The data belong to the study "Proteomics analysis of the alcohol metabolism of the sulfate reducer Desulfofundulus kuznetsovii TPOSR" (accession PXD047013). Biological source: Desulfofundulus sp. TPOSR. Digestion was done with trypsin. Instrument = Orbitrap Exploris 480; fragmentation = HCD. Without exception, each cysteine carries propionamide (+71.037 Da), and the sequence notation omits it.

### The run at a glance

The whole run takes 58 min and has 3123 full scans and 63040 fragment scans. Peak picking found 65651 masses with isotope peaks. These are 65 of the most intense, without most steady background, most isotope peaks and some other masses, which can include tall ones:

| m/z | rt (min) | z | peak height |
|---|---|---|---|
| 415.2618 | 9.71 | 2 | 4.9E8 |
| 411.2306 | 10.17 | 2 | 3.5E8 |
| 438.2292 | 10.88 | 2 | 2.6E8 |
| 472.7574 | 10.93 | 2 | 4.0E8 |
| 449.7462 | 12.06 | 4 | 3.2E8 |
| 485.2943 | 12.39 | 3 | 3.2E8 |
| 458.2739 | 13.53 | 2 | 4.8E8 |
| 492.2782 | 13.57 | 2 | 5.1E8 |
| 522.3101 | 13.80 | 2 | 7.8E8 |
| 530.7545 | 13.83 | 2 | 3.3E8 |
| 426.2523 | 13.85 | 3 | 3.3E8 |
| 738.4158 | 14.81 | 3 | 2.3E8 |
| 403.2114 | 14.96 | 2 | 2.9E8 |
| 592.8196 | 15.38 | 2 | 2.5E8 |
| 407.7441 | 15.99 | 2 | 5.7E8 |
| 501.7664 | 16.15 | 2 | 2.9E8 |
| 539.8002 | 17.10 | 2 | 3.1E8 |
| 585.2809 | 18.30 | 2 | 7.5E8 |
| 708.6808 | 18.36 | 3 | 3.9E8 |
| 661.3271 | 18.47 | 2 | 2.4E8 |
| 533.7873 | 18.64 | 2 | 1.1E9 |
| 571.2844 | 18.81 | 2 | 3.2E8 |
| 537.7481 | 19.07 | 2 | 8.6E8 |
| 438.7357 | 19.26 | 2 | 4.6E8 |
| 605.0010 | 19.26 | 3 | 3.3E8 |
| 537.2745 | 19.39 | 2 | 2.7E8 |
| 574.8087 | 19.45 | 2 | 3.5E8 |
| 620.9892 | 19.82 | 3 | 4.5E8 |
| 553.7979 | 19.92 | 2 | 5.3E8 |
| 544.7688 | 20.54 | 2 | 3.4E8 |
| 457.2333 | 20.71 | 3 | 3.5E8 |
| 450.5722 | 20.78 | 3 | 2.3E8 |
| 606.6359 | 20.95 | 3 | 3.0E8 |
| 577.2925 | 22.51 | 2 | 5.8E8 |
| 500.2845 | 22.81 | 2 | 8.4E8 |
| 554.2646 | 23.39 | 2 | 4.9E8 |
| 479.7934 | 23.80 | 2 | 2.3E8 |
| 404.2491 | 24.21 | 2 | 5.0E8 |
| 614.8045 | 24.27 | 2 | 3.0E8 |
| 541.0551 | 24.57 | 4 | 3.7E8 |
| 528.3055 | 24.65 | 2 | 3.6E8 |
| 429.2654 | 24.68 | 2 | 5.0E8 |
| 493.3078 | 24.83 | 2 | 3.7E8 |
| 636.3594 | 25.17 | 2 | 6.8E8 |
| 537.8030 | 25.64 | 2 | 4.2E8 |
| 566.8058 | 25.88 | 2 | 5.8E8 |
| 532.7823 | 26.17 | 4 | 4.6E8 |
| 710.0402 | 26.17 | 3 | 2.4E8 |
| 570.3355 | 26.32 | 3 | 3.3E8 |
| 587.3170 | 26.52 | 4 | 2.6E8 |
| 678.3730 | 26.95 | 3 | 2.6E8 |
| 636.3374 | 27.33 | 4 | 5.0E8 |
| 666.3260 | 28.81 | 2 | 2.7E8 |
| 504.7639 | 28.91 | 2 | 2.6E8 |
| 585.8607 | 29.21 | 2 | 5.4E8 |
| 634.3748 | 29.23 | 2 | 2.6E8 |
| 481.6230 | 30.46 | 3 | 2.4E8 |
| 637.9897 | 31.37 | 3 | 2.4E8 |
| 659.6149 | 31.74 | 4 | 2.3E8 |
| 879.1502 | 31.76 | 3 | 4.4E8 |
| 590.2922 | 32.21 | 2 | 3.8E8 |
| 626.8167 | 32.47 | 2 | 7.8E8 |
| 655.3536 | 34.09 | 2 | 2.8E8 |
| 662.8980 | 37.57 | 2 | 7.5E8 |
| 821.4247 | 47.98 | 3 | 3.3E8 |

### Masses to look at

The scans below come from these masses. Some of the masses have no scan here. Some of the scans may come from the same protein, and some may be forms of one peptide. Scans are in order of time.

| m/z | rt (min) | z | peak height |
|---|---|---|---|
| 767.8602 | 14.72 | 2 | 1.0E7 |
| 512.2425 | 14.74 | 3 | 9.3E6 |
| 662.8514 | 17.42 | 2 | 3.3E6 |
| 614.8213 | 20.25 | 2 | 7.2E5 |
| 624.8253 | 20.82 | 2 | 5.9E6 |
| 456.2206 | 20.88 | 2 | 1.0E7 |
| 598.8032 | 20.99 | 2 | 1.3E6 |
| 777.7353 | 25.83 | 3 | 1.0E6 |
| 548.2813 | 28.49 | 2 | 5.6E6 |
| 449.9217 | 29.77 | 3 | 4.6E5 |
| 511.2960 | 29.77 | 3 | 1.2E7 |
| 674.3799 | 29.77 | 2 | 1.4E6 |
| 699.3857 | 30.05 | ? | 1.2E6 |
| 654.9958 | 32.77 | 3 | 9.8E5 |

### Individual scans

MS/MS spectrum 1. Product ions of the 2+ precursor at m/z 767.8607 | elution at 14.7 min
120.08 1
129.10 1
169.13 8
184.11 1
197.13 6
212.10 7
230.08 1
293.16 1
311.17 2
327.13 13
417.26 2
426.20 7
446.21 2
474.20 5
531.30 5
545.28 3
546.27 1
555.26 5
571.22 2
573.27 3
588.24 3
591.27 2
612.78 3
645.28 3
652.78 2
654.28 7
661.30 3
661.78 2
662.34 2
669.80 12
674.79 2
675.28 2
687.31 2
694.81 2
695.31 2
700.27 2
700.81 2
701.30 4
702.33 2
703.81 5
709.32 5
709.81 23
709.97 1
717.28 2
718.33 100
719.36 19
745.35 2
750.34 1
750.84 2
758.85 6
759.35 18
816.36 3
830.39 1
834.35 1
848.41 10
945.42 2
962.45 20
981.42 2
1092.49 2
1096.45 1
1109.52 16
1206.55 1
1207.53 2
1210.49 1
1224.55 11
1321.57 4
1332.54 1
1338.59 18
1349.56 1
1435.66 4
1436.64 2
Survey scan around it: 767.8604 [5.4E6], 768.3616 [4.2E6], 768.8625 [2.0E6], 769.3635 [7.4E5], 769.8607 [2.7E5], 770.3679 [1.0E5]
Interpreted peaks: Imm-F at 120.08, y1-H2O+ at 129.10, a2+ at 169.13, internal-PN-CO at 184.11, b2+ at 197.13, internal-PN at 212.10, internal-ND at 230.08, b3-H2O+ at 293.16, b3+ at 311.17, internal-PND at 327.13, y3+ at 417.26, b4+ at 426.20, internal-PNDF at 474.20, y4+ at 531.30, a5+ at 545.28, y9++ at 555.26, b5+ at 573.27, y10++ at 612.78, y5+ at 662.34, y11++ at 669.80, b6+ at 687.31, b12++ at 694.81, b12++ M+1 at 695.31, y6-NH3+ at 702.33, y12-H2O++ at 709.32, y12-NH3++ at 709.81, internal-PNDFNE at 717.28, y12++ at 718.33, y6+ at 719.36, parent-H2O++ at 758.85, parent-NH3++ at 759.35, b7+ at 816.36, y7-H2O+ at 830.39, y7+ at 848.41, y8-NH3+ at 945.42, y8+ at 962.45, y9-NH3+ at 1092.49, y9+ at 1109.52, y10-H2O+ at 1206.55, y10-NH3+ at 1207.53, y10+ at 1224.55, y11-NH3+ at 1321.57, y11+ at 1338.59, y12+ at 1435.66
Assignment: VPNDFNEGMNNRK [99%]
Protein: 4Fe-4S dicluster domain-containing protein (GFC01_12465, A0A6N7ISM0, Desulfofundulus thermobenzoicus)

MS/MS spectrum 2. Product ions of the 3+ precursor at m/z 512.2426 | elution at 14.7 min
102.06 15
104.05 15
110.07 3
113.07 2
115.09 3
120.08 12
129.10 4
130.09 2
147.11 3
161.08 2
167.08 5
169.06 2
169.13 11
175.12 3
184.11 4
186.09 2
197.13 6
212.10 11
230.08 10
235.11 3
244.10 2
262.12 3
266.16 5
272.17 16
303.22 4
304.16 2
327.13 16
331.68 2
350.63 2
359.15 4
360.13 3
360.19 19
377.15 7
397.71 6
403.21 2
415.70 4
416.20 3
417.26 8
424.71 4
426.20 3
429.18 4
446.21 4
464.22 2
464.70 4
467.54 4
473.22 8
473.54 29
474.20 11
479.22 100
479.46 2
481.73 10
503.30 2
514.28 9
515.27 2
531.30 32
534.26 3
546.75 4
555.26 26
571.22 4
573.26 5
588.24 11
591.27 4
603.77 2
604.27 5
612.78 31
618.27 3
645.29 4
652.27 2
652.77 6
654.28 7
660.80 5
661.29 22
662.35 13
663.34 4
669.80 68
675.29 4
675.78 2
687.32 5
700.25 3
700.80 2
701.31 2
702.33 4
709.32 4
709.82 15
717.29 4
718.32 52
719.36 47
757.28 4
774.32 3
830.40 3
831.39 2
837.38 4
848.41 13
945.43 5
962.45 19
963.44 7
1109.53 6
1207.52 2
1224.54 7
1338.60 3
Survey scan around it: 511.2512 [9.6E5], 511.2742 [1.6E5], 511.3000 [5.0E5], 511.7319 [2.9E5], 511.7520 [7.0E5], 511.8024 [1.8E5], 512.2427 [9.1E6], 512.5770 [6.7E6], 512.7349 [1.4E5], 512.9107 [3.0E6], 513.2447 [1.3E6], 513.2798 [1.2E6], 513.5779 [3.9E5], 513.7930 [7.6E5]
Same neutral mass as scan 1, in a different charge state and at about the same time. Recurring here: scan 1's y8+, y9+, y9++, y10+, y10++, y11+, y11++ and y12++.
Interpreted peaks: Imm-E at 102.06, Imm-M at 104.05, Imm-F at 120.08, y1-H2O+ at 129.10, y1-NH3+ at 130.09, y1+ at 147.11, a2+ at 169.13, internal-PN-CO at 184.11, b2+ at 197.13, internal-PN at 212.10, internal-ND at 230.08, internal-NE at 244.10, internal-FN at 262.12, y4++ at 266.16, y2+ at 303.22, internal-PND at 327.13, y5++ at 331.68, y6++ at 360.19, internal-NDF at 377.15, y7-H2O++ at 415.70, y7-NH3++ at 416.20, y3+ at 417.26, y7++ at 424.71, b4+ at 426.20, y8-NH3++ at 473.22, internal-PNDF at 474.20, y12+++ at 479.22, y8++ at 481.73, y4-NH3+ at 514.28, y4+ at 531.30, y9-NH3++ at 546.75, y9++ at 555.26, b5+ at 573.26, internal-PNDFN at 588.24, y10-H2O++ at 603.77, y10-NH3++ at 604.27, y10++ at 612.78, y11-H2O++ at 660.80, y11-NH3++ at 661.29, y5+ at 662.35, y11++ at 669.80, b6+ at 687.32, y6-NH3+ at 702.33, y12-H2O++ at 709.32, y12-NH3++ at 709.82, internal-PNDFNE at 717.29, y12++ at 718.32, y6+ at 719.36, y7-H2O+ at 830.40, y7-NH3+ at 831.39, y7+ at 848.41, y8-NH3+ at 945.43, y8+ at 962.45, y9+ at 1109.53, y10-NH3+ at 1207.52, y10+ at 1224.54, y11+ at 1338.60
Assignment: VPNDFNEGMNNRK [99%]
Protein: 4Fe-4S dicluster domain-containing protein (GFC01_12465, A0A6N7ISM0, Desulfofundulus thermobenzoicus)

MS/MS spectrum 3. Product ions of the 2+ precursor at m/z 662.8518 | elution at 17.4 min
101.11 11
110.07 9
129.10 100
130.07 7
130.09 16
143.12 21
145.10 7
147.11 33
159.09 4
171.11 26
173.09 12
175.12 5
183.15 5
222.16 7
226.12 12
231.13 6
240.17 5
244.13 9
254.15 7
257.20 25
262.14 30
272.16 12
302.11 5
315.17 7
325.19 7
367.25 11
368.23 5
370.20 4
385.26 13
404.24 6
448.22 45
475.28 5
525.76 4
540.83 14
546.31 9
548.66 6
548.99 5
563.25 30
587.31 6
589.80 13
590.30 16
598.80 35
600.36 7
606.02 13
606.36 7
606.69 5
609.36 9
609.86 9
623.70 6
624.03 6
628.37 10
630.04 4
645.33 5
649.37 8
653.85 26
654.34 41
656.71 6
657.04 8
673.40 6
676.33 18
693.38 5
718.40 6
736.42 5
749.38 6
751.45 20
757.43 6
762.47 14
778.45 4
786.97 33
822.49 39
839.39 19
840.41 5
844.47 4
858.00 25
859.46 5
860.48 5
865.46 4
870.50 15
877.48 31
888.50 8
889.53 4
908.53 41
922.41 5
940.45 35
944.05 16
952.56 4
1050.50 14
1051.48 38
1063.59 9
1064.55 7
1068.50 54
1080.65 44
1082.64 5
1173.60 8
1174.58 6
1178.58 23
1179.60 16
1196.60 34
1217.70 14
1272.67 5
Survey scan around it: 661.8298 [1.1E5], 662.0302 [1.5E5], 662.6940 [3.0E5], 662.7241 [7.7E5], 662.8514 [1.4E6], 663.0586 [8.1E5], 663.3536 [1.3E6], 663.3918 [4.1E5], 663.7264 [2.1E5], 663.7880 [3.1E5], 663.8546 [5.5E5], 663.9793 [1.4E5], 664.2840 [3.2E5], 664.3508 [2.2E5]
Interpreted peaks: a1+ at 101.11, y1-H2O+ at 129.10, y1-NH3+ at 130.09, y1+ at 147.11, Imm-W at 159.09, b2-NH3+ at 240.17, y2-H2O+ at 244.13, b2+ at 257.20, y2+ at 262.14, internal-DW at 302.11, b5++ at 325.19, b3-H2O+ at 367.25, b3-NH3+ at 368.23, b3+ at 385.26, y3+ at 448.22, y4+ at 563.25, b9++ at 589.80, b9++ M+1 at 590.30, y9++ at 598.80, b5+ at 649.37, parent-H2O++ at 653.85, parent-NH3++ at 654.34, y5+ at 676.33, y6+ at 839.39, b7+ at 877.48, y7+ at 940.45, y8-H2O+ at 1050.50, y8-NH3+ at 1051.48, y8+ at 1068.50, b9+ at 1178.58, y9+ at 1196.60
Assignment: KKQTYIDWDK [99%]
Protein: 4Fe-4S dicluster domain-containing protein (GFC01_12465, A0A6N7ISM0, Desulfofundulus thermobenzoicus)

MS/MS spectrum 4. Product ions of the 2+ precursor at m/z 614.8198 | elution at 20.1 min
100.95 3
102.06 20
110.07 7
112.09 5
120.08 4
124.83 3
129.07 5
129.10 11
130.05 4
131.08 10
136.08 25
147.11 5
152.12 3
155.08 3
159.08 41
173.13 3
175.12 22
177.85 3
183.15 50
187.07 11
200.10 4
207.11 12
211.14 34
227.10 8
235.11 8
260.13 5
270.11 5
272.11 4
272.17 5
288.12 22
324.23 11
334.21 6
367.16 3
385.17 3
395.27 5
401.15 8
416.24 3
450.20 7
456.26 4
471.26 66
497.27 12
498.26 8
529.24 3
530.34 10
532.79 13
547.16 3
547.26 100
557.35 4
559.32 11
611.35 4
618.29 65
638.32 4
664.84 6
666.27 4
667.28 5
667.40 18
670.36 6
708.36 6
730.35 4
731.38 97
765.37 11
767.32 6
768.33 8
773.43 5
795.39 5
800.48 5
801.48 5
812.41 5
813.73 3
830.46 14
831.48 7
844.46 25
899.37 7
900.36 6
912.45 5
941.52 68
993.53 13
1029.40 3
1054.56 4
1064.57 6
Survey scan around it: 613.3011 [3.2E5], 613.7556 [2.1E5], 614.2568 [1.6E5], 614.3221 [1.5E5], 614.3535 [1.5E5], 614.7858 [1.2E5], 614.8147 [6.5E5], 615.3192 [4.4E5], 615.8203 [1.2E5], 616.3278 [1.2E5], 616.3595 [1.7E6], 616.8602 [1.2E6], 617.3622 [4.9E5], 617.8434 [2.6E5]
Interpreted peaks: Imm-E at 102.06, y1-H2O+ at 129.10, a2+ at 131.08, y1+ at 147.11, b2+ at 159.08, internal-PI-CO at 183.15, internal-PI at 211.14, internal-EP at 227.10, a3+ at 260.13, b3-H2O+ at 270.11, internal-PC at 272.11, b3+ at 288.12, internal-PIL at 324.23, b4-H2O+ at 367.16, b4+ at 385.17, internal-PCE at 401.15, y3+ at 450.20, y8++ at 471.26, b5+ at 498.26, y4-H2O+ at 529.24, y4+ at 547.26, b6+ at 611.35, y5+ at 618.29, y6+ at 731.38, y7+ at 844.46, y8+ at 941.52
Assignment: TGEPILAPCEK [99%]
Protein: 4Fe-4S dicluster domain-containing protein (GFC01_12465, A0A6N7ISM0, Desulfofundulus thermobenzoicus)
Probable second peptide in the scan: EGTPMTYAYYHQVKR, charge 3, m/z 615.30; its peaks: y1+ at 175.12, b2+ at 187.07, y4+ at 530.34, y5+ at 667.40, y7+ at 993.53, y8+ at 1064.57

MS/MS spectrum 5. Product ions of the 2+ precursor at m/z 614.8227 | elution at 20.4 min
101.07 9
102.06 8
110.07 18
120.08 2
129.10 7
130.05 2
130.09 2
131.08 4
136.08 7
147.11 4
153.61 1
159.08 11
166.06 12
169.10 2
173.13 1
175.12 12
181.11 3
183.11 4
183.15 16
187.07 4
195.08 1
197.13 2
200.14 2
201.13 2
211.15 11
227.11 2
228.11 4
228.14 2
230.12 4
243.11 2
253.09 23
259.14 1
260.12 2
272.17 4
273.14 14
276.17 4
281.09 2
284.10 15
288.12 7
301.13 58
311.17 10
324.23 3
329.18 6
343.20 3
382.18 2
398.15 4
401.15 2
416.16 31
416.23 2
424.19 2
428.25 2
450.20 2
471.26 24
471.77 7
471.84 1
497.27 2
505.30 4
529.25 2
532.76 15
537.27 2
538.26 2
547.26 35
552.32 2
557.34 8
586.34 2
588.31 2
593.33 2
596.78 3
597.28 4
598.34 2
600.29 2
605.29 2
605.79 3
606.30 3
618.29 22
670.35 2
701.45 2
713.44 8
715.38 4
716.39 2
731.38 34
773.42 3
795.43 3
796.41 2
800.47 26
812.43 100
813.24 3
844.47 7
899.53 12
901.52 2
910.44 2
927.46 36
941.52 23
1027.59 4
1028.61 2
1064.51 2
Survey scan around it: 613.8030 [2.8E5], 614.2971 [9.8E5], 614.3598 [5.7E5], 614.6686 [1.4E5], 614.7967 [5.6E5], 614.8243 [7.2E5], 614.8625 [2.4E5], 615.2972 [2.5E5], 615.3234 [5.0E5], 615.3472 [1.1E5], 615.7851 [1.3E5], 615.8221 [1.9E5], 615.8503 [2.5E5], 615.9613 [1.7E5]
The same precursor as scan 4 and at about the same time. Shared peaks include that scan's y1+, y3+, y4+, y5+, y6+, y7+, y8+ and y8++.
Interpreted peaks: Imm-E at 102.06, y1-H2O+ at 129.10, y1-NH3+ at 130.09, a2+ at 131.08, y1+ at 147.11, b2+ at 159.08, a3+ at 260.12, b3+ at 288.12, internal-PIL at 324.23, internal-PCE at 401.15, y3+ at 450.20, y8++ at 471.26, y4-H2O+ at 529.25, y4+ at 547.26, b6-H2O+ at 593.33, y5-H2O+ at 600.29, parent-NH3++ at 606.30, y5+ at 618.29, y6+ at 731.38, y7+ at 844.47, y8+ at 941.52, b10-H2O+ at 1064.51
Assignment: TGEPILAPCEK [90%]
Protein: 4Fe-4S dicluster domain-containing protein (GFC01_12465, A0A6N7ISM0, Desulfofundulus thermobenzoicus)
Probable second peptide in the scan: VTQVSVGPAITR, charge 2, m/z 614.36; its peaks: y1+ at 175.12, b2+ at 201.13, y2+ at 276.17, b3+ at 329.18, b4+ at 428.25, y5+ at 557.34, y7+ at 713.44, y8+ at 800.47, y9+ at 899.53, y10+ at 1027.59

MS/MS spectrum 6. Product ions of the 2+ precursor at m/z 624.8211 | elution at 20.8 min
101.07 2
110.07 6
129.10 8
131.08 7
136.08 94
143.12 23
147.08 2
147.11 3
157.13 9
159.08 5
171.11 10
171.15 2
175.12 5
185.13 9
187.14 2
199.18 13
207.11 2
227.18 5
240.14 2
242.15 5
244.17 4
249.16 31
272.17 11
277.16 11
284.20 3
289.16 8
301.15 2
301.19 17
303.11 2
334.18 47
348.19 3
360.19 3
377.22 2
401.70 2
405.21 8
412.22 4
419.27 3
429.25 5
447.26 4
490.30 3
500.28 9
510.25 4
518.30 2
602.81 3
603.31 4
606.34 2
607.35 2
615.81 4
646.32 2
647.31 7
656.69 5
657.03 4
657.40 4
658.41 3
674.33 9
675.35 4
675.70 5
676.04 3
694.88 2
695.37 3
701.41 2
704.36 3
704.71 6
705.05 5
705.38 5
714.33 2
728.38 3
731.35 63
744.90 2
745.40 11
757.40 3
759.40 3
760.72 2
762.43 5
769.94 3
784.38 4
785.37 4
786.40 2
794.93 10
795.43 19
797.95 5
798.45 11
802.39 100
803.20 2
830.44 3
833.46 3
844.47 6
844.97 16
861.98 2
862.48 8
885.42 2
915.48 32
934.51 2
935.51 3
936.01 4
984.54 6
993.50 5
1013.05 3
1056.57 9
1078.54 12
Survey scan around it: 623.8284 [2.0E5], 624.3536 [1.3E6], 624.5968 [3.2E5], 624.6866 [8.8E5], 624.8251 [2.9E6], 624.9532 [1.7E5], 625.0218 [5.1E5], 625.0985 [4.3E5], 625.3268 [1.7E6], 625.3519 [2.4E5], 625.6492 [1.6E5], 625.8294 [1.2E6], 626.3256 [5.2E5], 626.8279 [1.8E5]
Interpreted peaks: Imm-Q at 101.07, y1-H2O+ at 129.10, Imm-Y at 136.08, a2+ at 143.12, y1+ at 147.11, internal-IA-CO at 157.13, b2+ at 171.11, internal-IA at 185.13, internal-IAG at 242.15, y2+ at 244.17, internal-IY-CO at 249.16, internal-IY at 277.16, y3+ at 301.19, internal-AGC at 303.11, b3+ at 334.18, internal-YIA at 348.19, y8++ at 401.70, internal-YIAG at 405.21, y4-NH3+ at 412.22, a4+ at 419.27, y4+ at 429.25, b4+ at 447.26, a5+ at 490.30, y5+ at 500.28, b5+ at 518.30, y6+ at 674.33, y7-NH3+ at 714.33, y7+ at 731.35, y8-NH3+ at 785.37, y8+ at 802.39, y9+ at 915.48, y10+ at 1078.54
Assignment: GIYIAGCAQGPK [90%]
Protein: 4Fe-4S dicluster domain-containing protein (GFC01_12465, A0A6N7ISM0, Desulfofundulus thermobenzoicus)

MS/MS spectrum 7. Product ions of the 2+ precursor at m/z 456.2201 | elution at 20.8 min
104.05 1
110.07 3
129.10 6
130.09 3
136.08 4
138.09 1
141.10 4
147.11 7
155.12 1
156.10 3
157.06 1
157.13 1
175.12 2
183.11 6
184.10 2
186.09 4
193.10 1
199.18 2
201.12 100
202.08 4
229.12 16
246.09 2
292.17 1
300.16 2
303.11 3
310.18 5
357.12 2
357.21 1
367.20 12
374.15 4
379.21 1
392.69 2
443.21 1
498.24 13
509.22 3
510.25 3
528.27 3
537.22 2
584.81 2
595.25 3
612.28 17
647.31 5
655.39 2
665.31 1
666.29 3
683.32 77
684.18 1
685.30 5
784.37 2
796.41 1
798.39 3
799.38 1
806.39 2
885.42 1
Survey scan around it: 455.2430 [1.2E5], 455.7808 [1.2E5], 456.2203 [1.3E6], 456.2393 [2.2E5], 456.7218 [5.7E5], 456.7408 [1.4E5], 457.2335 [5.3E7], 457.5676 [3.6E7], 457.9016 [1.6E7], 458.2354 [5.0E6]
Interpreted peaks: Imm-M at 104.05, y1-H2O+ at 129.10, y1-NH3+ at 130.09, Imm-Y at 136.08, y1+ at 147.11, internal-AN at 186.09, a2+ at 201.12, b2+ at 229.12, internal-NM at 246.09, y2-H2O+ at 292.17, b3+ at 300.16, internal-NMG at 303.11, y2+ at 310.18, y3+ at 367.20, internal-ANMG at 374.15, y4+ at 498.24, y5-NH3+ at 595.25, y5+ at 612.28, y6+ at 683.32, y7+ at 796.41
Assignment: DLANMGYK [99%]
Protein: 4Fe-4S dicluster domain-containing protein (GFC01_12465, A0A6N7ISM0, Desulfofundulus thermobenzoicus)

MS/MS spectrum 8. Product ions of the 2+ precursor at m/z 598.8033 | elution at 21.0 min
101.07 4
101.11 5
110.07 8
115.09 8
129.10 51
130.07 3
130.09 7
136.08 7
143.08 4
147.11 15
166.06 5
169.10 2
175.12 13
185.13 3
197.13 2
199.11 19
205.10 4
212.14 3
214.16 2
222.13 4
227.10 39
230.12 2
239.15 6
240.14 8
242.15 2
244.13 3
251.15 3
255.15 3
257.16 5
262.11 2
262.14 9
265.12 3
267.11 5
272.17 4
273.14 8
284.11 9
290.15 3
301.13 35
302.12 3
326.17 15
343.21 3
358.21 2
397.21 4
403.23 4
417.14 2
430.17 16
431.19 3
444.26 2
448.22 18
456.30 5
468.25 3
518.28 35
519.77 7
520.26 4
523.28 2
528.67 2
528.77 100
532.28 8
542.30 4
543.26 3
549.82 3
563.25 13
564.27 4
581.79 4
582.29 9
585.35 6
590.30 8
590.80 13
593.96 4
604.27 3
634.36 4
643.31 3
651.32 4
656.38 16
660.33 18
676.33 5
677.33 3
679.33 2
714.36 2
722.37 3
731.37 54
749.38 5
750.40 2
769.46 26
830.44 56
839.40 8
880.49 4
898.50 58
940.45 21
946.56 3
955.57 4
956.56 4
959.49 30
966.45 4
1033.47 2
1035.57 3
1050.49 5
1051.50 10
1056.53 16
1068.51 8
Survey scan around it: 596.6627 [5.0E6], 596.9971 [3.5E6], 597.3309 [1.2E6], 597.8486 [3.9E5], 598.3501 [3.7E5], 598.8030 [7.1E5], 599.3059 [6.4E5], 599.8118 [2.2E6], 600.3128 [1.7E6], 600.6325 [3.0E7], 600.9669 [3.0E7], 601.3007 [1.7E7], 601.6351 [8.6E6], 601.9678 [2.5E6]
Against scan 3, this peptide measures about 128.10 Da lighter. The peaks in common include that scan's y1+, y2+, y3+, y4+, y5+, y6+, y7+ and y8+. Moved by the same mass: that scan's b3+ to 257.16 (b2+ here), b7+ to 749.38 (b6+ here), b9+ to 1050.49 (b8+ here).
Interpreted peaks: Imm-Q at 101.07, a1+ at 101.11, y1-H2O+ at 129.10, y1-NH3+ at 130.09, Imm-Y at 136.08, y1+ at 147.11, b2-H2O+ at 239.15, b2-NH3+ at 240.14, y2-H2O+ at 244.13, b2+ at 257.16, y2+ at 262.14, b3+ at 358.21, internal-DWD at 417.14, y3-NH3+ at 431.19, y3+ at 448.22, y4+ at 563.25, b5+ at 634.36, y5+ at 676.33, b6-H2O+ at 731.37, b6+ at 749.38, y6+ at 839.40, y7+ at 940.45, b8-NH3+ at 1033.47, b8+ at 1050.49, y8+ at 1068.51
Assignment: KQTYIDWDK [99%]
Protein: 4Fe-4S dicluster domain-containing protein (GFC01_12465, A0A6N7ISM0, Desulfofundulus thermobenzoicus)

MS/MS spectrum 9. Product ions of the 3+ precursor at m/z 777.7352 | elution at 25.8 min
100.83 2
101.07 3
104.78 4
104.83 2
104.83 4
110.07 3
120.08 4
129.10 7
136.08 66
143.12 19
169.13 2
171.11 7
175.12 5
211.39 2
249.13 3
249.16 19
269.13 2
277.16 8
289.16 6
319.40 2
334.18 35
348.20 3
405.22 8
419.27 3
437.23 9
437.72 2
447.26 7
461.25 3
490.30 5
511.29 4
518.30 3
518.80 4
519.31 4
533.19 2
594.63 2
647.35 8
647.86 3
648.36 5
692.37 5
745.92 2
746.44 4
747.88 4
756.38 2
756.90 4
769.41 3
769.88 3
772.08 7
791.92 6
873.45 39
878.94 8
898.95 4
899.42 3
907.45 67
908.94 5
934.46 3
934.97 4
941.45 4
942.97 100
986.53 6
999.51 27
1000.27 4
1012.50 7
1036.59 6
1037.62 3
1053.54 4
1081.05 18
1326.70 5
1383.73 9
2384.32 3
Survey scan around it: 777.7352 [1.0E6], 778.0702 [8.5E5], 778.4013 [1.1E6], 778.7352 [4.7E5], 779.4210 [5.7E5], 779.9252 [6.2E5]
Against scan 6, this peptide measures about 1082.56 Da heavier. Shared peaks include that scan's b2+, b3+, b4+ and b5+. Moved by the same mass, divided by the ion's charge: scan 6's y2+ to 1326.70 (y12+ here), y3+ to 1383.73 (y13+ here), y8++ to 942.97 (y18++ here).
Interpreted peaks: Imm-Q at 101.07, Imm-Y at 136.08, a2+ at 143.12, b2+ at 171.11, y1+ at 175.12, internal-IY-CO at 249.16, internal-IY at 277.16, b3+ at 334.18, internal-YIA at 348.20, internal-YIAG at 405.22, a4+ at 419.27, y8++ at 437.23, b4+ at 447.26, y4+ at 461.25, a5+ at 490.30, b5+ at 518.30, y6+ at 647.35, y13++ at 692.37, y14-NH3++ at 747.88, b15-H2O++ at 769.41, y15++ at 791.92, y8+ at 873.45, y16++ at 878.94, y17++ at 907.45, y18-NH3++ at 934.46, y18++ at 942.97, y9+ at 986.53, y19++ at 999.51, y20++ at 1081.05, y12+ at 1326.70, y13+ at 1383.73
Assignment: GIYIAGCAQGPKDIPESVSQAR [99%]
Protein: 4Fe-4S dicluster domain-containing protein (GFC01_12465, A0A6N7ISM0, Desulfofundulus thermobenzoicus)

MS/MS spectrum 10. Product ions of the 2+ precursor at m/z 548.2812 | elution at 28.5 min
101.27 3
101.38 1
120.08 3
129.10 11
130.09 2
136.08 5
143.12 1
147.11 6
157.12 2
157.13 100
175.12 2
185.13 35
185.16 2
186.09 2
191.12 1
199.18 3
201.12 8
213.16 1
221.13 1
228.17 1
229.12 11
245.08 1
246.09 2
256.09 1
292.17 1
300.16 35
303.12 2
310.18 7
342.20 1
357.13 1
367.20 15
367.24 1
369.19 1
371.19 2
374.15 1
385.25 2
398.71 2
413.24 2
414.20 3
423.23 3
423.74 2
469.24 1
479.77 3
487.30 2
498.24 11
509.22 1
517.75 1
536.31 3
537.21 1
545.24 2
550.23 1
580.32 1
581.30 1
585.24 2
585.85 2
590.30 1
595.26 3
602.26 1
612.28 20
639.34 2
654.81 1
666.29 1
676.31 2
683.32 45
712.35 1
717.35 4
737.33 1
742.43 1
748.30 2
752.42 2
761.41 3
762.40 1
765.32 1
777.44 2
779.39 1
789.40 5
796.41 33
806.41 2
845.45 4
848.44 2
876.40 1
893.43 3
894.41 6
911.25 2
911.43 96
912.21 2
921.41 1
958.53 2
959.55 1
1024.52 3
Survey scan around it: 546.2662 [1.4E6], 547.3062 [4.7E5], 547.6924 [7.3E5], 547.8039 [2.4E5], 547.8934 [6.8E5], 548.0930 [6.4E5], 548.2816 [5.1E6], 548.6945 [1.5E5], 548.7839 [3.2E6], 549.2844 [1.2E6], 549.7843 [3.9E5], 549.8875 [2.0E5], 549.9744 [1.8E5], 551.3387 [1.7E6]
Against scan 7, this peptide measures about 184.12 Da heavier. Recurring here: scan 7's y1+, y2+, y3+, y4+, y5+, y6+ and y7+. Moved by the same mass: that scan's b2+ to 413.24 (b4+ here).
Interpreted peaks: y1-H2O+ at 129.10, y1-NH3+ at 130.09, Imm-Y at 136.08, y1+ at 147.11, a2+ at 157.13, b2+ at 185.13, internal-AN at 186.09, internal-LD-CO at 201.12, internal-LD at 229.12, internal-NM at 246.09, y2-H2O+ at 292.17, b3+ at 300.16, internal-NMG at 303.12, y2+ at 310.18, internal-LDL at 342.20, y3+ at 367.20, internal-ANMG at 374.15, a4+ at 385.25, y7++ at 398.71, b4+ at 413.24, internal-DLAN at 414.20, y4+ at 498.24, y5-NH3+ at 595.26, y5+ at 612.28, y6-NH3+ at 666.29, y6+ at 683.32, y7+ at 796.41, y8-H2O+ at 893.43, y8-NH3+ at 894.41, y8+ at 911.43, y9+ at 1024.52
Assignment: ALDLANMGYK [99%]
Protein: 4Fe-4S dicluster domain-containing protein (GFC01_12465, A0A6N7ISM0, Desulfofundulus thermobenzoicus)

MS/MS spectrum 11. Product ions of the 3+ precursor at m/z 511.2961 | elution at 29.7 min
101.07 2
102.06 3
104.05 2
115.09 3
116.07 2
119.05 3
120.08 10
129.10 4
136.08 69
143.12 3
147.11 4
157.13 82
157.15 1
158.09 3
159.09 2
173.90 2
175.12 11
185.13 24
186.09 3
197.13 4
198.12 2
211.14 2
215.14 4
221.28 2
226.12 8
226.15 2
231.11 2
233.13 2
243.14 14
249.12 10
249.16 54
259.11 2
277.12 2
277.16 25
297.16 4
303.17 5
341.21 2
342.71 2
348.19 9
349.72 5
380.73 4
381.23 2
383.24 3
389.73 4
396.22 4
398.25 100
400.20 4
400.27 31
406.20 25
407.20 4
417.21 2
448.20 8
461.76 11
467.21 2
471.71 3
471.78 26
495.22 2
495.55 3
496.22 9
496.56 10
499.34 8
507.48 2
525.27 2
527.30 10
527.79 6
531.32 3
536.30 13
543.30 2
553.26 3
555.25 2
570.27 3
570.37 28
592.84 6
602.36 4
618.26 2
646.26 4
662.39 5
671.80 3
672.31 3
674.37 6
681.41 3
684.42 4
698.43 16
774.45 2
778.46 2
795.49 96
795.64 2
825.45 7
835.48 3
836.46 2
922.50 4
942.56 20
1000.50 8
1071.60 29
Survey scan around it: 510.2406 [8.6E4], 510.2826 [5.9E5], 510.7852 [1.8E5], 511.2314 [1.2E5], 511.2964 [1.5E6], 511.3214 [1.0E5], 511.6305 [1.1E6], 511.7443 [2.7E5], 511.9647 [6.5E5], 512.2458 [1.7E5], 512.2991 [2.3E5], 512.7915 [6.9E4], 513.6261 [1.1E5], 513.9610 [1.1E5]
Interpreted peaks: Imm-Q at 101.07, Imm-E at 102.06, Imm-F at 120.08, Imm-Y at 136.08, a2+ at 157.13, y1-NH3+ at 158.09, y1+ at 175.12, b2+ at 185.13, internal-VP at 197.13, internal-PQ-CO at 198.12, internal-IE-CO at 215.14, internal-PQ at 226.12, internal-IE at 243.14, internal-EF-CO at 249.12, internal-IY-CO at 249.16, internal-EF-H2O at 259.11, internal-EF at 277.12, internal-IY at 277.16, internal-PQA at 297.16, y6-NH3++ at 341.21, b3+ at 348.19, y6++ at 349.72, y3-NH3+ at 383.24, y7-NH3++ at 389.73, y7++ at 398.25, y3+ at 400.27, internal-YIE at 406.20, y8++ at 471.78, y4+ at 499.34, y9-H2O++ at 527.30, y9-NH3++ at 527.79, y9++ at 536.30, internal-YIEF at 553.26, y5+ at 570.37, y10++ at 592.84, y11++ at 674.37, y6-NH3+ at 681.41, y6+ at 698.43, y7-NH3+ at 778.46, y7+ at 795.49, y8+ at 942.56, y9+ at 1071.60
Assignment: AIYIEFPQAVPKR [99%]
Protein: 4Fe-4S dicluster domain-containing protein (GFC01_12465, A0A6N7ISM0, Desulfofundulus thermobenzoicus)

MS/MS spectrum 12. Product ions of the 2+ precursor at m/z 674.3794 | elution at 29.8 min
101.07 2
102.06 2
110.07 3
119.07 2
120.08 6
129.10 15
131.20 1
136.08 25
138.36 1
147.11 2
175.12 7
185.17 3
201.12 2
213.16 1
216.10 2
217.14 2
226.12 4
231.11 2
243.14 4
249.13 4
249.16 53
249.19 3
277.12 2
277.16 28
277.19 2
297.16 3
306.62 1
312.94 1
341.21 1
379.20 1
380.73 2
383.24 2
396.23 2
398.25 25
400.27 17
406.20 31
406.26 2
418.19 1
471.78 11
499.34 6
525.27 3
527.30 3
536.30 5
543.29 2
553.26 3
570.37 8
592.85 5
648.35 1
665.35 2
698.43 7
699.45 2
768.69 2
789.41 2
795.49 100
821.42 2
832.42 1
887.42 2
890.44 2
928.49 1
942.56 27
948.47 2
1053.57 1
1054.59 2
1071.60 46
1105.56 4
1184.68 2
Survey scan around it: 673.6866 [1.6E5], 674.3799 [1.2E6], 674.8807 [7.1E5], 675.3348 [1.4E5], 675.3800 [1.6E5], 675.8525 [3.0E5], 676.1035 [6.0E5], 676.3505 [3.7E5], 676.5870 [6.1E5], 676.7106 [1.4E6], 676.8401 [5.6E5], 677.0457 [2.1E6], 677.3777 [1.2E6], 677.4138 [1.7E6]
Against scan 11, this peptide measures about 184.12 Da lighter. The two peak together, so the shorter may have broken off the longer in the ion source. Shared peaks include that scan's y6+, y7+, y7++, y8+, y8++, y9+, y9++ and y10++.
Interpreted peaks: Imm-Q at 101.07, Imm-E at 102.06, Imm-F at 120.08, Imm-Y at 136.08, y1+ at 175.12, internal-PQ at 226.12, internal-IE at 243.14, internal-EF-CO at 249.13, a2+ at 249.16, internal-EF at 277.12, b2+ at 277.16, internal-PQA at 297.16, y3-NH3+ at 383.24, internal-PQAV at 396.23, y7++ at 398.25, y3+ at 400.27, b3+ at 406.20, y8++ at 471.78, y4+ at 499.34, a4+ at 525.27, y9++ at 536.30, b4+ at 553.26, y5+ at 570.37, y10++ at 592.85, y6+ at 698.43, y7+ at 795.49, y8+ at 942.56, y9+ at 1071.60, y10+ at 1184.68
Assignment: YIEFPQAVPKR [99%]
Protein: 4Fe-4S dicluster domain-containing protein (GFC01_12465, A0A6N7ISM0, Desulfofundulus thermobenzoicus)

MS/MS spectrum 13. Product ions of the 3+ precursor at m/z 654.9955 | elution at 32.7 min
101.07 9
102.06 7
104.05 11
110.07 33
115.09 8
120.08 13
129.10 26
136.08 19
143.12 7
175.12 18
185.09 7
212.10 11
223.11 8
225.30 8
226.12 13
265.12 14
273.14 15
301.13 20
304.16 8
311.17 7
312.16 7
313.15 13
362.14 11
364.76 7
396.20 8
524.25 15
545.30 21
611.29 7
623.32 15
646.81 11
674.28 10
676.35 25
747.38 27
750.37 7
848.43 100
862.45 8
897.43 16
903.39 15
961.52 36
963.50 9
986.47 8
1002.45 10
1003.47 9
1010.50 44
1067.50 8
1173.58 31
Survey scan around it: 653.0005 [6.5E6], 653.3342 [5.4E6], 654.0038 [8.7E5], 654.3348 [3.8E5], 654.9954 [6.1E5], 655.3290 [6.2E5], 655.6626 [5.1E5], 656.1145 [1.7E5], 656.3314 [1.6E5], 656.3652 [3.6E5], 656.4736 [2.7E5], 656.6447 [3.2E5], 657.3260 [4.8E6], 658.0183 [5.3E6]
Interpreted peaks: Imm-Q at 101.07, a1+ at 102.06, Imm-M at 104.05, Imm-Y at 136.08, y1+ at 175.12, internal-SP at 185.09, internal-PN at 212.10, internal-PQ at 226.12, a2+ at 265.12, y2+ at 304.16, internal-PNV at 311.17, internal-SPQ at 313.15, b3-H2O+ at 362.14, internal-PQSPN at 524.25, y4+ at 545.30, internal-PQSPNV at 623.32, b6-H2O+ at 674.28, y5+ at 676.35, y6+ at 747.38, y7+ at 848.43, b8+ at 903.39, y8+ at 961.52
Assignment: EYSPQSPNVITAMQLER [99%]
Protein: 4Fe-4S dicluster domain-containing protein (GFC01_12465, A0A6N7ISM0, Desulfofundulus thermobenzoicus)

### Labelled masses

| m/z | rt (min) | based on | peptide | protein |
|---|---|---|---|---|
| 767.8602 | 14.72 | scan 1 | VPNDFNEGMNNRK | 4Fe-4S dicluster domain-containing protein (A0A6N7ISM0) |
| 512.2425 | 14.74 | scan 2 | VPNDFNEGMNNRK | 4Fe-4S dicluster domain-containing protein (A0A6N7ISM0) |
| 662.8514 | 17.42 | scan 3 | KKQTYIDWDK | 4Fe-4S dicluster domain-containing protein (A0A6N7ISM0) |
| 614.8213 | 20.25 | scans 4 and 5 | TGEPILAPCEK | 4Fe-4S dicluster domain-containing protein (A0A6N7ISM0) |
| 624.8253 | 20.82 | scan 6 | GIYIAGCAQGPK | 4Fe-4S dicluster domain-containing protein (A0A6N7ISM0) |
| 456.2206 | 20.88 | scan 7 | DLANMGYK | 4Fe-4S dicluster domain-containing protein (A0A6N7ISM0) |
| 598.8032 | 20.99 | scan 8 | KQTYIDWDK | 4Fe-4S dicluster domain-containing protein (A0A6N7ISM0) |
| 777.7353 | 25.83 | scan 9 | GIYIAGCAQGPKDIPESVSQAR | 4Fe-4S dicluster domain-containing protein (A0A6N7ISM0) |
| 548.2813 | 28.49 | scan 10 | ALDLANMGYK | 4Fe-4S dicluster domain-containing protein (A0A6N7ISM0) |
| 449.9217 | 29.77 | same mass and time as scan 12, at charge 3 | YIEFPQAVPKR | 4Fe-4S dicluster domain-containing protein (A0A6N7ISM0) |
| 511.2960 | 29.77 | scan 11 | AIYIEFPQAVPKR | 4Fe-4S dicluster domain-containing protein (A0A6N7ISM0) |
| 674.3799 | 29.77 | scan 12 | YIEFPQAVPKR | 4Fe-4S dicluster domain-containing protein (A0A6N7ISM0) |
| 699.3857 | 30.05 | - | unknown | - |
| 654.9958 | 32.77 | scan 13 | EYSPQSPNVITAMQLER | 4Fe-4S dicluster domain-containing protein (A0A6N7ISM0) |

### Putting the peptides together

- Scans 1, 2, 3, 4, 5, 6, 7, 8, 9, 10, 11, 12 and 13: 11 peptides of 4Fe-4S dicluster domain-containing protein (GFC01_12465, A0A6N7ISM0, Desulfofundulus thermobenzoicus). These scans cover residues 157-166, 234-243, 258-283, 309-319, 362-378 and 552-573 of its 670 residues.